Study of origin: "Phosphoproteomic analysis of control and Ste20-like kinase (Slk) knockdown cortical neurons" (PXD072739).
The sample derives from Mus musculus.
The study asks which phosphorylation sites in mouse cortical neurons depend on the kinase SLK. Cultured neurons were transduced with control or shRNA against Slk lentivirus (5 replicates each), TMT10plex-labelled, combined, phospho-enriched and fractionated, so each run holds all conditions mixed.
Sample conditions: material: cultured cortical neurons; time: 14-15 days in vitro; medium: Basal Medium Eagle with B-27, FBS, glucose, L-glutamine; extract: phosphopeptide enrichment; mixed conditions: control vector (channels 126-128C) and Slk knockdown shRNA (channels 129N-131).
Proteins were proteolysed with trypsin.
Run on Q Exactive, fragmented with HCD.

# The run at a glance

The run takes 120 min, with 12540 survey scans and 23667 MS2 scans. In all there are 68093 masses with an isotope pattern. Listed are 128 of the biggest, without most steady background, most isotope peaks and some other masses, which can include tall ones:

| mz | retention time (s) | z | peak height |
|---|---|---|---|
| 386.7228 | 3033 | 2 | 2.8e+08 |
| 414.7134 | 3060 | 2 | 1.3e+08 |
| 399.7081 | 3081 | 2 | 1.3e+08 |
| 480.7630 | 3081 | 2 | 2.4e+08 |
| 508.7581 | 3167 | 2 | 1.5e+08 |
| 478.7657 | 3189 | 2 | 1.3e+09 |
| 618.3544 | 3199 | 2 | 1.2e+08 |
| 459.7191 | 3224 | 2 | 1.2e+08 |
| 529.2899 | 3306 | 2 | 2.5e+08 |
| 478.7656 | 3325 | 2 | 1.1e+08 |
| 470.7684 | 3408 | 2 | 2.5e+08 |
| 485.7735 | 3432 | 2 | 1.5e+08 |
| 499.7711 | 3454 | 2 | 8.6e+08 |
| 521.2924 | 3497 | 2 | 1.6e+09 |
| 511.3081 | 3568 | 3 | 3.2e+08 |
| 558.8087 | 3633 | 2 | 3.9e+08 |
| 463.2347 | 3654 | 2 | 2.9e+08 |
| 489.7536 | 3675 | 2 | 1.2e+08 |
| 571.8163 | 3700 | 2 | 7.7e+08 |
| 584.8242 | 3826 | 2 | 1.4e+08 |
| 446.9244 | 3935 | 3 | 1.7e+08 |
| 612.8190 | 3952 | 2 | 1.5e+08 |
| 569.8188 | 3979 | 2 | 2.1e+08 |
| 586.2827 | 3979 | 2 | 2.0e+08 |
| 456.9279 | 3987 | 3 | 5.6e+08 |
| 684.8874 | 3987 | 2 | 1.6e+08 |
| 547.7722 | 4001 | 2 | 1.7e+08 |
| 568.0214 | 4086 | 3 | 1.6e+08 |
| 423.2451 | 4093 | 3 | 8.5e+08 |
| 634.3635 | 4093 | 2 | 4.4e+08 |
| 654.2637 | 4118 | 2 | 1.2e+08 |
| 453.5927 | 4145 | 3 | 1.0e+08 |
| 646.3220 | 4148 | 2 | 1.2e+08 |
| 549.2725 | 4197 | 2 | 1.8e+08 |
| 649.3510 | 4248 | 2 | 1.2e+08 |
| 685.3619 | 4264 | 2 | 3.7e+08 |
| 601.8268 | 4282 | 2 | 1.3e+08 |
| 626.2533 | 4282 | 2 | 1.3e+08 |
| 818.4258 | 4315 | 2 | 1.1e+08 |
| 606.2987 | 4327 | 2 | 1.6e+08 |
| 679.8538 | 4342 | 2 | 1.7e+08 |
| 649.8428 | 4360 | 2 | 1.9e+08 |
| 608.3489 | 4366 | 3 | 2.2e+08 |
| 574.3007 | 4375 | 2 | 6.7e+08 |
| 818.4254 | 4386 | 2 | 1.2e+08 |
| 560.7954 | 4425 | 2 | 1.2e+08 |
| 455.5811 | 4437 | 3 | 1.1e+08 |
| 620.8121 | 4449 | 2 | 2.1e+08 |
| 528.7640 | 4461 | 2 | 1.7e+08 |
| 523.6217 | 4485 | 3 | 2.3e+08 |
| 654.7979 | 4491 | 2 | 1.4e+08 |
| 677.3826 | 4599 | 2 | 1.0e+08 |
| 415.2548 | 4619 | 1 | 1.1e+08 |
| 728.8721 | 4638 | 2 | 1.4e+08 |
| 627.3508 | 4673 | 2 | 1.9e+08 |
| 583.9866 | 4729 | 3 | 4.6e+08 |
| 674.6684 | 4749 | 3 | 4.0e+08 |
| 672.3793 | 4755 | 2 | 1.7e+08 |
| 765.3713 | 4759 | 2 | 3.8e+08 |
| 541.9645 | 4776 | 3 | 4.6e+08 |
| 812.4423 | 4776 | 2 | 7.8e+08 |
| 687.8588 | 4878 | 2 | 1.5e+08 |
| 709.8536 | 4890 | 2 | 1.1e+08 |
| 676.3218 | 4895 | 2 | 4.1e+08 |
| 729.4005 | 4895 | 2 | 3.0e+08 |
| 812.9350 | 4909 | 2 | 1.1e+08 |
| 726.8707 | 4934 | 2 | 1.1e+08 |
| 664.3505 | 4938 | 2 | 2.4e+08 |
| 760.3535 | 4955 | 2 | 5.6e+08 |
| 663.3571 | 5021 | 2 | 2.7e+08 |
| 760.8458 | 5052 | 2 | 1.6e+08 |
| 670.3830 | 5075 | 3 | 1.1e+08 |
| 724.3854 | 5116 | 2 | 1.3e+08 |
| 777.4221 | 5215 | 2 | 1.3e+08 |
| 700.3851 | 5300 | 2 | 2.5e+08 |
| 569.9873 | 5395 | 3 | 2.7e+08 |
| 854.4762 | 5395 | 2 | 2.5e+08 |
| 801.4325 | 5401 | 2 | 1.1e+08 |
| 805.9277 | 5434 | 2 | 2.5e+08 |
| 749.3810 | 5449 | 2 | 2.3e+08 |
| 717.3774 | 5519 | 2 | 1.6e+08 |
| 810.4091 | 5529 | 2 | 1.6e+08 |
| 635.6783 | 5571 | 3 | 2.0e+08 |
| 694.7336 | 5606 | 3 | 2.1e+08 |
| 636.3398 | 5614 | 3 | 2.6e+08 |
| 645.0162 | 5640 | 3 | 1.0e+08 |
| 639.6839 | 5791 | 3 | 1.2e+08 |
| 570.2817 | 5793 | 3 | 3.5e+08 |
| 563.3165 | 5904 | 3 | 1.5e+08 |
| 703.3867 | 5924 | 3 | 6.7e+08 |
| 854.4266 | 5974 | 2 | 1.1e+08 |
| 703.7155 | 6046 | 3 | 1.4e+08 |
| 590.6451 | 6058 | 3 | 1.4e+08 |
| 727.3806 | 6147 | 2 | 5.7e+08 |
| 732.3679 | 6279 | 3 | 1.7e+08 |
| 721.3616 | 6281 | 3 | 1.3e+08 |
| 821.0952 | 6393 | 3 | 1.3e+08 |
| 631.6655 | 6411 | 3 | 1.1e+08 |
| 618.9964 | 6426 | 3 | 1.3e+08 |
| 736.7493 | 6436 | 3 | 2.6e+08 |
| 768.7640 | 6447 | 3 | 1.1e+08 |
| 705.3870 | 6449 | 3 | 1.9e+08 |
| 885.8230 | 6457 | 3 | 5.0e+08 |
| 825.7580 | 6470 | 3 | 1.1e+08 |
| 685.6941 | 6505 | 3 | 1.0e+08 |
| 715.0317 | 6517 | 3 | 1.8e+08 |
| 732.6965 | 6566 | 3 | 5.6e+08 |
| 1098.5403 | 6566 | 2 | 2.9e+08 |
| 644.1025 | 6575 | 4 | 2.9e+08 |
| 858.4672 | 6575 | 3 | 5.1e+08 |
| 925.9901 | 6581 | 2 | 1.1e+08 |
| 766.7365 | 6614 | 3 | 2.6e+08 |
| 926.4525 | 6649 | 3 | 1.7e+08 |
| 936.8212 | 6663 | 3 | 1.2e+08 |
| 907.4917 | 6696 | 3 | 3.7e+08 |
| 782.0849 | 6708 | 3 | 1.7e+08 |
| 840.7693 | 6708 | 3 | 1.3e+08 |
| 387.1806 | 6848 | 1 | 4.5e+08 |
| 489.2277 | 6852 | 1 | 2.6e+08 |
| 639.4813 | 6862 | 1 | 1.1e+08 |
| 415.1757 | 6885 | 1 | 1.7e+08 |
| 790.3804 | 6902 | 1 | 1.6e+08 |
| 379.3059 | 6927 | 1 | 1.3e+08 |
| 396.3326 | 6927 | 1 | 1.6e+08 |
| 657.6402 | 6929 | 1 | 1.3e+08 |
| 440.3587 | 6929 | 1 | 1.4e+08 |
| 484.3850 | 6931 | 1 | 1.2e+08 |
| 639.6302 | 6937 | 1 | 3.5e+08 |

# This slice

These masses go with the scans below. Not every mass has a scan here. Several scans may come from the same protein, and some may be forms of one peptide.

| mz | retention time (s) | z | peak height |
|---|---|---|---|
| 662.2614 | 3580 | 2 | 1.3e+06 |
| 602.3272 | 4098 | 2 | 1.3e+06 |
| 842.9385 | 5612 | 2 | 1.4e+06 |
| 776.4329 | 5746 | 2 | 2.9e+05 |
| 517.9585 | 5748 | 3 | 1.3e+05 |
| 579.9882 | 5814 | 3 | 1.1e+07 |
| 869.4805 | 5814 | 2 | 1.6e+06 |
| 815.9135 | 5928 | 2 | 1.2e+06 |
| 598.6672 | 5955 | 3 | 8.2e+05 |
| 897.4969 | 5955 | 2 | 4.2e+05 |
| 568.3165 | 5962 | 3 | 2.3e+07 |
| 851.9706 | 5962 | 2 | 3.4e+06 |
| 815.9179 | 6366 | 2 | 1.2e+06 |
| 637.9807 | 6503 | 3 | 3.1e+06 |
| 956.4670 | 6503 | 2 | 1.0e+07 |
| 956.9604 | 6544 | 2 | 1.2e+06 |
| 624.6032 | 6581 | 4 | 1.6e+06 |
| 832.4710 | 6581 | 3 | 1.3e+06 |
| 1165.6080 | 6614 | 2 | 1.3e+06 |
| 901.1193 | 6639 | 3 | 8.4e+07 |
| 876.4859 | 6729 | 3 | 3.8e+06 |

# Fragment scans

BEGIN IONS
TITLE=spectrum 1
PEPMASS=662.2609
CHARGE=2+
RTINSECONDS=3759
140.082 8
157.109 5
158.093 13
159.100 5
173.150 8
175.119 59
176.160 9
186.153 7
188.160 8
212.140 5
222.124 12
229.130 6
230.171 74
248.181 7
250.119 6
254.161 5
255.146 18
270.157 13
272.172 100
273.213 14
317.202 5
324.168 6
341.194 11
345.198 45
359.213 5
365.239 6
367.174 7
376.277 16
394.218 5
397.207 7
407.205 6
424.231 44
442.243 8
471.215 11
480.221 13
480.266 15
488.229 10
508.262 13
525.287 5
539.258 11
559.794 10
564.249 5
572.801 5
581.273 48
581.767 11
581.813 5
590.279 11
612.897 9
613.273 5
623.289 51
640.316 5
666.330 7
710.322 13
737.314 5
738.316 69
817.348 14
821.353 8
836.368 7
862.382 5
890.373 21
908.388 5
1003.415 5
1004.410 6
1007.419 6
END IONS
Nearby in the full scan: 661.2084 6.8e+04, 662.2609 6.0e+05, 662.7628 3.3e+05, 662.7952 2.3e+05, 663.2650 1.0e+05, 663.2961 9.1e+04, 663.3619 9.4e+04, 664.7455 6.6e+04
Shortlist:
1. (tmt)-DYDDM(ox)S(ph)PR (prob. 0.99)
From: Heterogeneous nuclear ribonucleoprotein K (Hnrnpk, P61979)
Ion assignments:
mz,ion
175.119,y1
272.172,y2
345.198,b1
508.262,b2
623.289,b3
738.316,b4
157.109,y1-18
158.093,y1-17
254.161,y2-18
255.146,y2-17
341.194,y3-98
488.229,y4-98
821.353,b5-64
317.202,a1
480.266,a2
710.322,a4
613.273,prec-98^2
230.171,cleaved tag

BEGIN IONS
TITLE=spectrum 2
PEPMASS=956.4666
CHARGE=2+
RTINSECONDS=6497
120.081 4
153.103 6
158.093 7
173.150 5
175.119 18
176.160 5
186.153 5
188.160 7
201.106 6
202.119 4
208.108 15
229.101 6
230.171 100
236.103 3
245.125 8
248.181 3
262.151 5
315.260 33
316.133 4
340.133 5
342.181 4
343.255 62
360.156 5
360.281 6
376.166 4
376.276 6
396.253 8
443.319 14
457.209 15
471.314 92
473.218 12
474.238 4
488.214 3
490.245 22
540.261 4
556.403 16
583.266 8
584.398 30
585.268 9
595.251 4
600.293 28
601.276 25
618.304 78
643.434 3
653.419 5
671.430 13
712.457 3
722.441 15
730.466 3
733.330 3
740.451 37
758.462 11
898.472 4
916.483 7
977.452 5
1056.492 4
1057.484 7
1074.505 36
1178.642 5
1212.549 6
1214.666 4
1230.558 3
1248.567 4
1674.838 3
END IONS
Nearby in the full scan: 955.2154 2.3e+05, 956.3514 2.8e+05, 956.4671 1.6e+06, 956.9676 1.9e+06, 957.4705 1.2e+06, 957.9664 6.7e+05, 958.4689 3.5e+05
Shortlist:
1. (tmt)-LQISS(ph)PPFDQPMSR (prob. 0.99)
From: Cyclin-dependent kinase 17 (Cdk17, Q8K0D0)
Ion assignments:
mz,ion
175.119,y1
262.151,y2
490.245,y4
618.304,y5
733.330,y6
977.452,y8
1074.505,y9
343.255,b1
471.314,b2
584.398,b3
671.430,b4
158.093,y1-17
245.125,y2-17
376.166,y3-17
473.218,y4-17
600.293,y5-18
601.276,y5-17
1056.492,y9-18
1057.484,y9-17
1230.558,y11-98
653.419,b4-18
740.451,b5-98
315.260,a1
443.319,a2
556.403,a3
643.434,a4
201.106,internal-PM-28
229.101,internal-PM
316.133,internal-PMS
342.181,internal-PPF
360.156,internal-PFD
457.209,internal-PPFD
488.214,internal-PFDQ
585.268,internal-PPFDQ
120.081,immonium F
230.171,cleaved tag

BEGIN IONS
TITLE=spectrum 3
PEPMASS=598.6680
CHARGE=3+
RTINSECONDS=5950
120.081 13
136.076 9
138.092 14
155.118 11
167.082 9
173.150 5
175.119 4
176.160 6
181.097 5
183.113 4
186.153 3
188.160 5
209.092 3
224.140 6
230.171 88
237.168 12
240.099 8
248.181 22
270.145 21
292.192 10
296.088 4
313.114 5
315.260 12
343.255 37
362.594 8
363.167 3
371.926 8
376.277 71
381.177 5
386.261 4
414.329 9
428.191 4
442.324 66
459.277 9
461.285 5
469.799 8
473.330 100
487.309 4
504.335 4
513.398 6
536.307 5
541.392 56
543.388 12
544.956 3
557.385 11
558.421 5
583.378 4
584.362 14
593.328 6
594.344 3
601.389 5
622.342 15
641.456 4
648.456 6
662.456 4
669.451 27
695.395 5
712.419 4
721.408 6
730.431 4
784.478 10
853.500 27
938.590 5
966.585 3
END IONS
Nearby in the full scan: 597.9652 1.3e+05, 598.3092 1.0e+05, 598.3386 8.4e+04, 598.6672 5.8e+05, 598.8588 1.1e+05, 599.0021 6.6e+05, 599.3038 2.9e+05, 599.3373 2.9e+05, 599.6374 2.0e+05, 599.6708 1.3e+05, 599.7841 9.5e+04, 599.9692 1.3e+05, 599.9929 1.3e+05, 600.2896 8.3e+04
Shortlist:
1. (tmt)-LVVQDS(ph)IEQPK(tmt) (prob. 0.99)
From: Rab proteins geranylgeranyltransferase component A 2 (Chml, Q9QZD5)
Ion assignments:
mz,ion
376.277,y1
473.330,y2
237.168,y2^2
601.389,y3
730.431,y4
343.255,b1
442.324,b2
541.392,b3
669.451,b4
784.478,b5
583.378,y3-18
584.362,y3-17
712.419,y4-18
853.500,b6-98
966.585,b7-98
315.260,a1
414.329,a2
513.398,a3
641.456,a4
230.171,cleaved tag

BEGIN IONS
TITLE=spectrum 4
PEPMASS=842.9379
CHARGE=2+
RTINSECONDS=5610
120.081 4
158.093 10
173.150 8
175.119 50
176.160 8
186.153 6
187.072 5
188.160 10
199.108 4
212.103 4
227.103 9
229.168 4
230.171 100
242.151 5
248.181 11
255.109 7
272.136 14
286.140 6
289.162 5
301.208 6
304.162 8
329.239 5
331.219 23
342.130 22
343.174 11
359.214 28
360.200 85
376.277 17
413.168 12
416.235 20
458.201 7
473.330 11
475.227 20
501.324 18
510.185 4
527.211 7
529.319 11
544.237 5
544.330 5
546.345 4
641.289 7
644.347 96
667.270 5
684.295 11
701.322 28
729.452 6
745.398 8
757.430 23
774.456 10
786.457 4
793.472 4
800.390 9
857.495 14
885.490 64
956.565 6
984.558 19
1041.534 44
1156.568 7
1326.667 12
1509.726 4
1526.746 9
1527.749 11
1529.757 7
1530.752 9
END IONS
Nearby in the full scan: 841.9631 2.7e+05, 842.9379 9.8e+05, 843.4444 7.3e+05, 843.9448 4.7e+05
Shortlist:
1. (tmt)-EGLDLQVPEDANR (prob. 0.99)
From: Calsyntenin-1 (Clstn1, Q9EPL2)
Ion assignments:
mz,ion
175.119,y1
289.162,y2
360.200,y3
475.227,y4
701.322,y6
800.390,y7
1041.534,y9
1156.568,y10
1326.667,y12
359.214,b1
416.235,b2
529.319,b3
644.347,b4
757.430,b5
885.490,b6
984.558,b7
158.093,y1-17
272.136,y2-17
343.174,y3-17
458.201,y4-17
684.295,y6-17
331.219,a1
501.324,a3
857.495,a6
956.565,a7
187.072,internal-DA
199.108,internal-PE-28
227.103,internal-PE
242.151,internal-LQ
286.140,internal-GLD
342.130,internal-PED
413.168,internal-PEDA
527.211,internal-PEDAN
230.171,cleaved tag

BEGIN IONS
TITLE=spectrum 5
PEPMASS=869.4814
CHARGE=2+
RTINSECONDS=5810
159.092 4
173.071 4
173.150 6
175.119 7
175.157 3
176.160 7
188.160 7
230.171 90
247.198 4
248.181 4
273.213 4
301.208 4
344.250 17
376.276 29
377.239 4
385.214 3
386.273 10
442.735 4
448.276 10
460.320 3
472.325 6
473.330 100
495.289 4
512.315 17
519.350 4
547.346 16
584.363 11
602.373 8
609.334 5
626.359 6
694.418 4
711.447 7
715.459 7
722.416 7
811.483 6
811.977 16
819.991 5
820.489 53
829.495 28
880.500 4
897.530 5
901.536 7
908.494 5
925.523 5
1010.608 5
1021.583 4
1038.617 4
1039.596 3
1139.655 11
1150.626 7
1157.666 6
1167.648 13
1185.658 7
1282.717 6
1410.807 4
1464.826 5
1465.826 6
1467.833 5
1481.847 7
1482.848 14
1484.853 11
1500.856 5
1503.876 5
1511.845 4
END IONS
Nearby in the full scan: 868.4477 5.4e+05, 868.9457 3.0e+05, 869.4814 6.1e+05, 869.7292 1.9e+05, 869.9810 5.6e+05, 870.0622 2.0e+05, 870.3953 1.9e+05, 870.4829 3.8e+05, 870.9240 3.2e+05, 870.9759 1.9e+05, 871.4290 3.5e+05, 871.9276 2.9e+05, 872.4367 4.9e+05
Shortlist:
1. (tmt)-RGS(ph)NIWLEPK(tmt) (prob. 0.99)
From: Rab11 family-interacting protein 5 (Rab11fip5, Q6ZQ33)
Ion assignments:
mz,ion
376.276,y1
473.330,y2
602.373,y3
715.459,y4
901.536,y5
386.273,b1
584.363,y3-18
512.315,b3-98
626.359,b4-98
925.523,b6-98
1167.648,b8-98
820.489,prec-98^2
159.092,immonium W
230.171,cleaved tag

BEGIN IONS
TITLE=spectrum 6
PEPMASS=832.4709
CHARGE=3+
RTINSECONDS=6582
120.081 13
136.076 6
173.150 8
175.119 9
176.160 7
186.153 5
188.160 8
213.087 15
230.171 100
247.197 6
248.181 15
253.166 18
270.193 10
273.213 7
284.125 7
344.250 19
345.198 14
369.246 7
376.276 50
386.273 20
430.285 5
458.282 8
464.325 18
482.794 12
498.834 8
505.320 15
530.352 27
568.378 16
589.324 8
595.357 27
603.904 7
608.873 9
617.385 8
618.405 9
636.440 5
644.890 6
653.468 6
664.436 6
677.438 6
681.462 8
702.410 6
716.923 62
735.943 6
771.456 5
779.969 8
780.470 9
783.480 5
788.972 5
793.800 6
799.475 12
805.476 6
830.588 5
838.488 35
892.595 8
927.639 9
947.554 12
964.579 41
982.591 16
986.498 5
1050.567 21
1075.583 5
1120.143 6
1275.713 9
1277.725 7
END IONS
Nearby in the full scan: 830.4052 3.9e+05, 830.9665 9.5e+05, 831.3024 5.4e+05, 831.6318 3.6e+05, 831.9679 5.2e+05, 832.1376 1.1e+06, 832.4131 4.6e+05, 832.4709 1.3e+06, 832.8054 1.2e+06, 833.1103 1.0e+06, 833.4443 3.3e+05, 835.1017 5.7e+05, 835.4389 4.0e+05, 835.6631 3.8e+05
Shortlist:
1. (tmt)-RLS(ph)LPADIRIPDGYLEK(tmt) as its M+1 isotope (prob. 0.99)
From: Cyclin-dependent kinase 17 (Cdk17, Q8K0D0)
Ion assignments:
mz,ion
376.276,y1
505.320,y2
253.166,y2^2
618.405,y3
838.488,y5
1050.567,y7
716.923,y10^2
386.273,b1
568.378,b3-98
681.462,b4-98
964.579,b7-98
482.794,b7-98^2
617.385,b9-98^2
779.969,b12-98^2
799.475,prec-98^3
213.087,internal-PD
270.193,internal-IR
284.125,internal-PAD
136.076,immonium Y
230.171,cleaved tag
780.470,b12-98^2+i

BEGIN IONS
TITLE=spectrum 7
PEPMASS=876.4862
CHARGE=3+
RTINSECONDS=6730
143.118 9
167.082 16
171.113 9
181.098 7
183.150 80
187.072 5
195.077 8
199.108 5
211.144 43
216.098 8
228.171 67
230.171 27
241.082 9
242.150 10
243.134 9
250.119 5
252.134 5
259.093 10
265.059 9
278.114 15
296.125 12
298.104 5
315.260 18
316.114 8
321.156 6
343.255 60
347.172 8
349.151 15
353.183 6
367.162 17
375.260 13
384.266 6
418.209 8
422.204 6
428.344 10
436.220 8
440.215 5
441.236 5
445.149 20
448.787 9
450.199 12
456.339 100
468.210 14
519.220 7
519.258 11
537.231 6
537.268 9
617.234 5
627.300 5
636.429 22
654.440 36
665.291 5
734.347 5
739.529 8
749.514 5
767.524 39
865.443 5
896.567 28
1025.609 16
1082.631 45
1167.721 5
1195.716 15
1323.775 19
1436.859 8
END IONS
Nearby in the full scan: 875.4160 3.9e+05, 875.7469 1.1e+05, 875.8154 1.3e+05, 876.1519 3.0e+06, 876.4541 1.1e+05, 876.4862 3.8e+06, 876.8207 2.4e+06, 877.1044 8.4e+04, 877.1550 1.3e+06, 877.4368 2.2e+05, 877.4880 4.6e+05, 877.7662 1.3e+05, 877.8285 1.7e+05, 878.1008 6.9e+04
Shortlist:
1. (tmt)-IIPTLEEGLQLPS(ph)PTATSQLPL (prob. 0.70)
2. (tmt)-IIPTLEEGLQLPSPTATS(ph)QLPL (prob. 0.10)
3. (tmt)-IIPTLEEGLQLPSPT(ph)ATSQLPL (prob. 0.05)
4. (tmt)-IIPTLEEGLQLPSPTAT(ph)SQLPL (prob. 0.05)
Positional isomers that this scan does not fully resolve.
From: Heterogeneous nuclear ribonucleoprotein K (Hnrnpk, P61979)
Ion assignments, taking the likeliest candidate:
mz,ion
343.255,b1
456.339,b2
654.440,b4
767.524,b5
896.567,b6
1025.609,b7
1082.631,b8
1195.716,b9
1323.775,b10
1436.859,b11
211.144,y2-18
636.429,b4-18
749.514,b5-18
315.260,a1
428.344,a2
739.529,a5
1167.721,a9
143.118,internal-GL-28
171.113,internal-GL
181.098,internal-PT-18
187.072,internal-EG
199.108,internal-PT
216.098,internal-SQ
241.082,internal-EE-18
242.150,internal-LQ
243.134,internal-LE
259.093,internal-EE
265.059,internal-PS(ph)
298.104,internal-EEG-18
316.114,internal-EEG
441.236,internal-PTLE
627.300,internal-PTLEEG
230.171,cleaved tag

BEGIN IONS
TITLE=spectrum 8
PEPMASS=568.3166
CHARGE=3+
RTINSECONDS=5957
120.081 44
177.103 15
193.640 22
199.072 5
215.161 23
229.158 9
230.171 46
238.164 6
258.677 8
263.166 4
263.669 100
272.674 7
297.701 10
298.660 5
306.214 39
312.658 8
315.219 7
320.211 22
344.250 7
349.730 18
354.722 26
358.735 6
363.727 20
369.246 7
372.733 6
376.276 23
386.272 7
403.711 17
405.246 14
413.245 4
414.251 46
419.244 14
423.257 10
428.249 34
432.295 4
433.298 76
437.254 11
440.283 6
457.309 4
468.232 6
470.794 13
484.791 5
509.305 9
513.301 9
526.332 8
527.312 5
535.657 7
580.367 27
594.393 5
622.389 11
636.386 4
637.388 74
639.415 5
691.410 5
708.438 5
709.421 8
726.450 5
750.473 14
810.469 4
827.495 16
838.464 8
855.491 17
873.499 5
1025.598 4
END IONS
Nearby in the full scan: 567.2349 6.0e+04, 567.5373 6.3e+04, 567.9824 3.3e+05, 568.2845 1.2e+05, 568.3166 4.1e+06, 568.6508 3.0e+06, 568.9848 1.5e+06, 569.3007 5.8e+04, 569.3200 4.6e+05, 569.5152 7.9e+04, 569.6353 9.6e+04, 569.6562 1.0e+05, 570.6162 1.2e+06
Shortlist:
1. (tmt)-RAS(ph)LSEIGFGK(tmt) (prob. 0.99)
From: Cyclin-dependent kinase 17 (Cdk17, Q8K0D0)
Ion assignments:
mz,ion
376.276,y1
433.298,y2
580.367,y3
637.388,y4
750.473,y5
386.272,b1
193.640,b1^2
457.309,b2
229.158,b2^2
312.658,b3^2
440.283,b2-17
526.332,b3-98
263.669,b3-98^2
639.415,b4-98
320.211,b4-98^2
726.450,b5-98
363.727,b5-98^2
403.711,b5-18^2
855.491,b6-98
428.249,b6-98^2
468.232,b6-18^2
484.791,b7-98^2
1025.598,b8-98
513.301,b8-98^2
535.657,prec-98^3
120.081,immonium F
230.171,cleaved tag

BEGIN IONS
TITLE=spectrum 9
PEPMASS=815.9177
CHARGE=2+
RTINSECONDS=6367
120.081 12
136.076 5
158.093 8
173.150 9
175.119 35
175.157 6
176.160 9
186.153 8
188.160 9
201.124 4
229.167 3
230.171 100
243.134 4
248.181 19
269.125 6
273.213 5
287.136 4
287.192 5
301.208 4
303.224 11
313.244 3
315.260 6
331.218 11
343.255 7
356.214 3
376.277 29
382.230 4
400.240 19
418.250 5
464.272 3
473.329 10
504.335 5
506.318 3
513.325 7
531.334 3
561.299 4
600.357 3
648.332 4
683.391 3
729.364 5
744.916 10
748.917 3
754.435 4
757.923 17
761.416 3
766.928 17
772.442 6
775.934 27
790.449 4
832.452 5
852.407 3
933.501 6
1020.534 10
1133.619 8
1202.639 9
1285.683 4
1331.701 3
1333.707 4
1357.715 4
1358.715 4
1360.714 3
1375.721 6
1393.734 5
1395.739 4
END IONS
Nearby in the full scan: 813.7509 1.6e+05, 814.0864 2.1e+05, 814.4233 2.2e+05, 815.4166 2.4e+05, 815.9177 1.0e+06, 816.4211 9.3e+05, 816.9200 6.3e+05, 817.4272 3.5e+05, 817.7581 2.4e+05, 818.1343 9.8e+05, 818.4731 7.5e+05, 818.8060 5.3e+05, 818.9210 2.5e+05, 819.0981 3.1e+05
Shortlist:
1. (tmt)-TS(ph)LSTALSSGLER (prob. 0.80)
2. (tmt)-TSLS(ph)TALSSGLER (prob. 0.15)
Positional isomers that this scan does not fully resolve.
From: Rab11 family-interacting protein 5 (Rab11fip5, Q6ZQ33)
Ion assignments, taking the likeliest candidate:
mz,ion
175.119,y1
561.299,y5
648.332,y6
761.416,y7
832.452,y8
933.501,y9
1020.534,y10
1133.619,y11
331.218,b1
158.093,y1-17
287.136,y2-17
1202.639,y12-98
400.240,b2-98
513.325,b3-98
600.357,b4-98
772.442,b6-98
852.407,b6-18
303.224,a1
766.928,prec-98^2
230.171,cleaved tag

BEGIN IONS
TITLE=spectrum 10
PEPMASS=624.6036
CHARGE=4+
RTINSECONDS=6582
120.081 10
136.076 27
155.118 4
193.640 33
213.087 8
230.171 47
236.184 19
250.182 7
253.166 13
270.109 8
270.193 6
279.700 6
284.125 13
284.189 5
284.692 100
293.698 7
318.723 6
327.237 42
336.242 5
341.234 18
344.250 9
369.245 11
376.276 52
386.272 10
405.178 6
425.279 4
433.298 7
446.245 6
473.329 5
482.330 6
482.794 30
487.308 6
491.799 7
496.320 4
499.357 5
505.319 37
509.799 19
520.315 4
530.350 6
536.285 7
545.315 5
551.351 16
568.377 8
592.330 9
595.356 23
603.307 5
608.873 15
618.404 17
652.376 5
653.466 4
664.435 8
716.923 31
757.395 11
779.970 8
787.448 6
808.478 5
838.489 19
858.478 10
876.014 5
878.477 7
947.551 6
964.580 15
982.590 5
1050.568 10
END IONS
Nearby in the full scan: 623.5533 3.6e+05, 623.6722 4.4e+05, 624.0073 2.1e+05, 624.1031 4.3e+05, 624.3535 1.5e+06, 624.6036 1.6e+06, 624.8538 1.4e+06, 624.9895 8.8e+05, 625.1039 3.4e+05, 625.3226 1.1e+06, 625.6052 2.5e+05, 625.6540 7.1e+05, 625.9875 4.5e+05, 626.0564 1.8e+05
Shortlist:
1. (tmt)-RLS(ph)LPADIRIPDGYLEK(tmt) as its M+1 isotope (prob. 0.99)
From: Cyclin-dependent kinase 17 (Cdk17, Q8K0D0)
Ion assignments:
mz,ion
376.276,y1
505.319,y2
253.166,y2^2
618.404,y3
838.489,y5
1050.568,y7
716.923,y10^2
858.478,y13^2
386.272,b1
193.640,b1^2
499.357,b2
250.182,b2^2
487.308,y2-18
482.330,b2-17
568.377,b3-98
284.692,b3-98^2
341.234,b4-98^2
425.279,b6-98^2
964.580,b7-98
482.794,b7-98^2
779.970,b12-98^2
808.478,b13-98^2
213.087,internal-PD
270.109,internal-PDG
270.193,internal-IR
284.125,internal-PAD
136.076,immonium Y
230.171,cleaved tag

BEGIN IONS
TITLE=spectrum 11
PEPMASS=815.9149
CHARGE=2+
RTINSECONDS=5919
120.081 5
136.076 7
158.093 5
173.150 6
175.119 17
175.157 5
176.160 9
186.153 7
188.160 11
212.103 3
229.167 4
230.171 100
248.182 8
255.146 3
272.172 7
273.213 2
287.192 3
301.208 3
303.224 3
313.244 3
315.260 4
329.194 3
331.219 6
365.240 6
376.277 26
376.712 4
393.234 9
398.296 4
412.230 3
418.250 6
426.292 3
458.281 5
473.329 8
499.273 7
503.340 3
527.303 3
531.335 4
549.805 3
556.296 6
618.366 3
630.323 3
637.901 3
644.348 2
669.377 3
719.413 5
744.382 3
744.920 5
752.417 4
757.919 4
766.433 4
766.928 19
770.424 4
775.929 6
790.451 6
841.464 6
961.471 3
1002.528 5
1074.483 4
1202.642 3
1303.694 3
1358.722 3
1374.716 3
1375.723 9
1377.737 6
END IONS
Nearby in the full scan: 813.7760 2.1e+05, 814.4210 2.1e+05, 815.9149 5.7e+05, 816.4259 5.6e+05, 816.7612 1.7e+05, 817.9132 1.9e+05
Shortlist:
1. (tmt)-TSLSTALS(ph)SGLER (prob. 0.55)
2. (tmt)-TSLSTALSS(ph)GLER (prob. 0.45)
Positional isomers that this scan does not fully resolve.
From: Rab11 family-interacting protein 5 (Rab11fip5, Q6ZQ33)
Ion assignments, taking the likeliest candidate:
mz,ion
175.119,y1
331.219,b1
418.250,b2
531.335,b3
618.366,b4
719.413,b5
790.451,b6
158.093,y1-17
630.323,y6-98
1002.528,y10-98
1202.642,y12-98
303.224,a1
503.340,a3
766.928,prec-98^2
230.171,cleaved tag

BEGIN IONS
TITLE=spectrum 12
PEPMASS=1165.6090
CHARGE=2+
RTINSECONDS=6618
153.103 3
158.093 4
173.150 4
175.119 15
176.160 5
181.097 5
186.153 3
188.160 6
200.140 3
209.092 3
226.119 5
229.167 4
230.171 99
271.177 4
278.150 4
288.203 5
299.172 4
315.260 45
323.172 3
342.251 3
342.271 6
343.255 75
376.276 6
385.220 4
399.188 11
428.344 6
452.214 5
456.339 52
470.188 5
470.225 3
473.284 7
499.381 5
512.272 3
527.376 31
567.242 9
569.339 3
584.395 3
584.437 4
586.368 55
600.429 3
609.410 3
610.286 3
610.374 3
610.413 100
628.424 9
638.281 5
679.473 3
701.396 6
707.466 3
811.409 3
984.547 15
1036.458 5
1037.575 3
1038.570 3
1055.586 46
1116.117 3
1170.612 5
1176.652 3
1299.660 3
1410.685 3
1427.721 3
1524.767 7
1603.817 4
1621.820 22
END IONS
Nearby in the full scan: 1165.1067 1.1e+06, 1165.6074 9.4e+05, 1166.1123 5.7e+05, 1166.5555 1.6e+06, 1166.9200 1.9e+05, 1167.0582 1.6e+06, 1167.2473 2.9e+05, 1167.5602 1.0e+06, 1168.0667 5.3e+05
Shortlist:
1. (tmt)-ILAT(ph)PPQEDAPSVDIANIR as its M+1 isotope (prob. 0.99)
From: Transketolase (Tkt, P40142)
Ion assignments:
mz,ion
175.119,y1
288.203,y2
473.284,y4
586.368,y5
701.396,y6
984.547,y9
1055.586,y10
1170.612,y11
1299.660,y12
1427.721,y13
1524.767,y14
1621.820,y15
811.409,y15^2
343.255,b1
456.339,b2
527.376,b3
158.093,y1-17
271.177,y2-17
385.220,y3-17
569.339,y5-17
1037.575,y10-18
1410.685,y13-17
1603.817,y15-18
610.413,b4-98
707.466,b5-98
1176.652,b9-98
315.260,a1
428.344,a2
499.381,a3
1116.117,prec-98^2
226.119,internal-PQ
299.172,internal-IAN
323.172,internal-PPQ
399.188,internal-PSVD
452.214,internal-PPQE
470.188,internal-PQED
512.272,internal-PSVDI
567.242,internal-PPQED
638.281,internal-PPQEDA
230.171,cleaved tag
1038.570,y10-18+i

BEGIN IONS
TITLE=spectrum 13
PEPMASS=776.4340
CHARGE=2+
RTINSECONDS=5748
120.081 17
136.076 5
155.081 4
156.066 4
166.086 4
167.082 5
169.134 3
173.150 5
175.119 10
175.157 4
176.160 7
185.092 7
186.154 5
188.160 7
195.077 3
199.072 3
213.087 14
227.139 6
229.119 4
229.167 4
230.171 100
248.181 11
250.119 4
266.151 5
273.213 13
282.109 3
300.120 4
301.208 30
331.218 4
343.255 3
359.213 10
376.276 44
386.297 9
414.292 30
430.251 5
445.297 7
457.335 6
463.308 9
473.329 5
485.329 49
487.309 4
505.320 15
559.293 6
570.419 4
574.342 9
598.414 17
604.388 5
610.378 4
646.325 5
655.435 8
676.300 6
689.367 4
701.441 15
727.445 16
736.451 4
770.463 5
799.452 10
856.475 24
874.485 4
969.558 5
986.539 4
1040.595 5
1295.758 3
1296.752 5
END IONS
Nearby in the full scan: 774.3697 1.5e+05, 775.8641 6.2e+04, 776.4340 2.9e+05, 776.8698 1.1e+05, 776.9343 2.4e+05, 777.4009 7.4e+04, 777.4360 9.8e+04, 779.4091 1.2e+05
Shortlist:
1. (tmt)-ALAIGPQES(ph)K(tmt) (prob. 0.98)
From: Rab11 family-interacting protein 5 (Rab11fip5, Q6ZQ33)
Ion assignments:
mz,ion
376.276,y1
301.208,b1
414.292,b2
485.329,b3
598.414,b4
655.435,b5
445.297,y2-98
574.342,y3-98
799.452,y5-98
856.475,y6-98
969.558,y7-98
1040.595,y8-98
273.213,a1
386.297,a2
457.335,a3
570.419,a4
727.445,prec-98^2
155.081,internal-GP
230.171,cleaved tag

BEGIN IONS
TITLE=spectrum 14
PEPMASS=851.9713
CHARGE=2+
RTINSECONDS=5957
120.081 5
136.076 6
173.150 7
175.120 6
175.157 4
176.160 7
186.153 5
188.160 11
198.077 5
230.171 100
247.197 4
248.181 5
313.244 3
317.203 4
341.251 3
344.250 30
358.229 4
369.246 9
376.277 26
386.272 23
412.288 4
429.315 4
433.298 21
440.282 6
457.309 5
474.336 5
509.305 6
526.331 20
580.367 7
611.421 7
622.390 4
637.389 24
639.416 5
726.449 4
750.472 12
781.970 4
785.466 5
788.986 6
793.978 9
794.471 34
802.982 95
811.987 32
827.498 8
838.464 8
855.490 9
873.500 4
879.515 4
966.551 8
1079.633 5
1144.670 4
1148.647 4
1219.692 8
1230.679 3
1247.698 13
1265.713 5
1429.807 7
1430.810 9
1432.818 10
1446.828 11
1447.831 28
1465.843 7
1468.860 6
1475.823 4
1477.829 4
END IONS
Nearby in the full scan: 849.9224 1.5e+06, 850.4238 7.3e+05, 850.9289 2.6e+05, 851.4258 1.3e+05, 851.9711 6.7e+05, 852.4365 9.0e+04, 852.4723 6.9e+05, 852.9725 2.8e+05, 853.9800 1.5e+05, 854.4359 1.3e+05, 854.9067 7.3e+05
Same neutral mass as scan 8, at another charge and at about the same time. Recurring here: that scan's b1, b2, y1, y2, y3, y4 and y5.
Shortlist:
1. (tmt)-RAS(ph)LSEIGFGK(tmt) (prob. 0.99)
From: Cyclin-dependent kinase 17 (Cdk17, Q8K0D0)
Ion assignments:
mz,ion
376.277,y1
433.298,y2
580.367,y3
637.389,y4
750.472,y5
879.515,y6
966.551,y7
1079.633,y8
386.272,b1
457.309,b2
1148.647,y9-98
1219.692,y10-98
440.282,b2-17
526.331,b3-98
639.416,b4-98
726.449,b5-98
855.490,b6-98
429.315,a2
802.982,prec-98^2
120.081,immonium F
230.171,cleaved tag

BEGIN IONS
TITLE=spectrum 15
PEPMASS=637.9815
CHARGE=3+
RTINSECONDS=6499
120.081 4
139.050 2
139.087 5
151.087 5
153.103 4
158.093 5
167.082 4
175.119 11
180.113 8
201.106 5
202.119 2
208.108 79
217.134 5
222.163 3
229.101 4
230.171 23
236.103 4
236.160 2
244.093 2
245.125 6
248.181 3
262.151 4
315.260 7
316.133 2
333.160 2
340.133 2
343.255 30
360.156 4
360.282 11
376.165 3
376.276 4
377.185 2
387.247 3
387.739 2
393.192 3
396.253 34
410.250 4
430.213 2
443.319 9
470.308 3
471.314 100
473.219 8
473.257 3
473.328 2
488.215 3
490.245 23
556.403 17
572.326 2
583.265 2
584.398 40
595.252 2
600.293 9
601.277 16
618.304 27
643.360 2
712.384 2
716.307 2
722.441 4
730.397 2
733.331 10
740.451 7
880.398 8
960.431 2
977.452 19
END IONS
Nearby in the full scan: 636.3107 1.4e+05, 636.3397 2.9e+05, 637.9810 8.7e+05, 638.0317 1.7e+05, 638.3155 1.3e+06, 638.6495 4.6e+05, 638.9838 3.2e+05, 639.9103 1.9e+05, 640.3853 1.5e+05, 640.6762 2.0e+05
The same neutral mass as scan 2, at another charge and at about the same time. Recurring here: scan 2's b2, b3, y1, y2, y4, y5, y6 and y8.
Shortlist:
1. (tmt)-LQISS(ph)PPFDQPMSR (prob. 0.85)
2. (tmt)-LQIS(ph)SPPFDQPMSR (prob. 0.10)
Positional isomers that this scan does not fully resolve.
From: Cyclin-dependent kinase 17 (Cdk17, Q8K0D0)
Ion assignments, taking the likeliest candidate:
mz,ion
175.119,y1
262.151,y2
393.192,y3
490.245,y4
618.304,y5
733.331,y6
880.398,y7
977.452,y8
343.255,b1
471.314,b2
584.398,b3
158.093,y1-17
245.125,y2-17
376.165,y3-17
473.219,y4-17
600.293,y5-18
601.277,y5-17
716.307,y6-17
960.431,y8-17
740.451,b5-98
315.260,a1
443.319,a2
556.403,a3
201.106,internal-PM-28
229.101,internal-PM
244.093,internal-DQ
316.133,internal-PMS
360.156,internal-PFD
488.215,internal-PFDQ
120.081,immonium F
230.171,cleaved tag

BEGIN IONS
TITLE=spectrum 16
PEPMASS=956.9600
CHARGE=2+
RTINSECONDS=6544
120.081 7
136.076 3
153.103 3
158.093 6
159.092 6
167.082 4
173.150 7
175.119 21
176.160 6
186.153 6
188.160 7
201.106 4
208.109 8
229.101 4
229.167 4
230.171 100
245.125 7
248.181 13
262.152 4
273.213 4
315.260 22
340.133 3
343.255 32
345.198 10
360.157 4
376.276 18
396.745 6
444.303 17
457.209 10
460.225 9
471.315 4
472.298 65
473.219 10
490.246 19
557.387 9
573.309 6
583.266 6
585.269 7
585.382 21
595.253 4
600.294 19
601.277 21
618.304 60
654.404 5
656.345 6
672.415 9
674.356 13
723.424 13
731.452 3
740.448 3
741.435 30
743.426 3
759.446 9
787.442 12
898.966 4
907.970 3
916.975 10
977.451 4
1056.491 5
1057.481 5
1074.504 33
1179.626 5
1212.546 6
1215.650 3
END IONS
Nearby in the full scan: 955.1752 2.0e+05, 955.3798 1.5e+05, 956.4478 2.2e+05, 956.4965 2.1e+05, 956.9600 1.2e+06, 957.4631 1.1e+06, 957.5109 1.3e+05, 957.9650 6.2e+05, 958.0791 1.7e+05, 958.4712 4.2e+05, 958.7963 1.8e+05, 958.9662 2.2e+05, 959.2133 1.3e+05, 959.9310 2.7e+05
Compared with scan 15, this peptide measures about 0.98 Da heavier. Recurring here: scan 15's b1, y1, y2, y4, y5 and y8. Shifted by that mass: scan 15's b2 to 472.298, b3 to 585.382.
Shortlist:
1. (tmt)-LQ(deam)IS(ph)SPPFDQPMSR (prob. 0.85)
2. another sequence or form (prob. 0.15)
From: Cyclin-dependent kinase 17 (Cdk17, Q8K0D0)
Ion assignments:
mz,ion
175.119,y1
262.152,y2
490.246,y4
618.304,y5
977.451,y8
1074.504,y9
343.255,b1
472.298,b2
585.382,b3
158.093,y1-17
245.125,y2-17
473.219,y4-17
600.294,y5-18
601.277,y5-17
1056.491,y9-18
1057.481,y9-17
654.404,b4-98
741.435,b5-98
315.260,a1
444.303,a2
557.387,a3
907.970,prec-98^2
201.106,internal-PM-28
229.101,internal-PM
360.157,internal-PFD
457.209,internal-PPFD
585.269,internal-PPFDQ
120.081,immonium F
230.171,cleaved tag

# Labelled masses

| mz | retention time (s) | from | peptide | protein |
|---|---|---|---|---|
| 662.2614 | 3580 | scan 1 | (tmt)-DYDDM(ox)S(ph)PR | Hnrnpk |
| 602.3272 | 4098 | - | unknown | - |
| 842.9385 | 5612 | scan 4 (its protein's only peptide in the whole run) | (tmt)-EGLDLQVPEDANR | Clstn1 (rests on one peptide) |
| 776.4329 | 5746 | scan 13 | (tmt)-ALAIGPQES(ph)K(tmt) | Rab11fip5 |
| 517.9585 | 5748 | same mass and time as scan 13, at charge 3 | (tmt)-ALAIGPQES(ph)K(tmt) | Rab11fip5 |
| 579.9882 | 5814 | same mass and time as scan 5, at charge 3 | (tmt)-RGS(ph)NIWLEPK(tmt) | Rab11fip5 |
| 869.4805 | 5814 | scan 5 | (tmt)-RGS(ph)NIWLEPK(tmt) | Rab11fip5 |
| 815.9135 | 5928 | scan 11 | (tmt)-TSLSTALS(ph)SGLER (site uncertain) | Rab11fip5 |
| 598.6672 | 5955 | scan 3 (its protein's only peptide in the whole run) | (tmt)-LVVQDS(ph)IEQPK(tmt) | Chml (rests on one peptide) |
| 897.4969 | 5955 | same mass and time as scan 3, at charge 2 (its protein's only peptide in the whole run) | (tmt)-LVVQDS(ph)IEQPK(tmt) | Chml (rests on one peptide) |
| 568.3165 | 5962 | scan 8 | (tmt)-RAS(ph)LSEIGFGK(tmt) | Cdk17 |
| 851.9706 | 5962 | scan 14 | (tmt)-RAS(ph)LSEIGFGK(tmt) | Cdk17 |
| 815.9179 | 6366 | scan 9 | (tmt)-TS(ph)LSTALSSGLER (site uncertain) | Rab11fip5 |
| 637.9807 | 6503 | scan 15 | (tmt)-LQISS(ph)PPFDQPMSR (site uncertain) | Cdk17 |
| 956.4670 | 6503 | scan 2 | (tmt)-LQISS(ph)PPFDQPMSR | Cdk17 |
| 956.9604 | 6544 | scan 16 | (tmt)-LQ(deam)IS(ph)SPPFDQPMSR | Cdk17 |
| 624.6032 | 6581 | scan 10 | (tmt)-RLS(ph)LPADIRIPDGYLEK(tmt) as its M+1 isotope | Cdk17 |
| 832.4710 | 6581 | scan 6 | (tmt)-RLS(ph)LPADIRIPDGYLEK(tmt) as its M+1 isotope | Cdk17 |
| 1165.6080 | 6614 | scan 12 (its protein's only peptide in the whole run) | (tmt)-ILAT(ph)PPQEDAPSVDIANIR as its M+1 isotope | Tkt (rests on one peptide) |
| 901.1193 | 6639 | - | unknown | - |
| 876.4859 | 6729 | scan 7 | (tmt)-IIPTLEEGLQLPS(ph)PTATSQLPL (site uncertain) | Hnrnpk |

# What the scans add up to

- Scans 1 and 7: 2 peptides of Heterogeneous nuclear ribonucleoprotein K (Hnrnpk, P61979). These scans cover residues 104-125 and 279-286 of its 463 residues.
- Scans 2, 6, 8, 10, 14, 15 and 16: 3 peptides of Cyclin-dependent kinase 17 (Cdk17, Q8K0D0). These scans cover residues 144-174 and 178-188 of its 523 residues.
- Scans 5, 9, 11 and 13: 3 peptides of Rab11 family-interacting protein 5 (Rab11fip5, Q6ZQ33). These scans cover residues 726-735, 957-966 and 1246-1258 of its 1353 residues.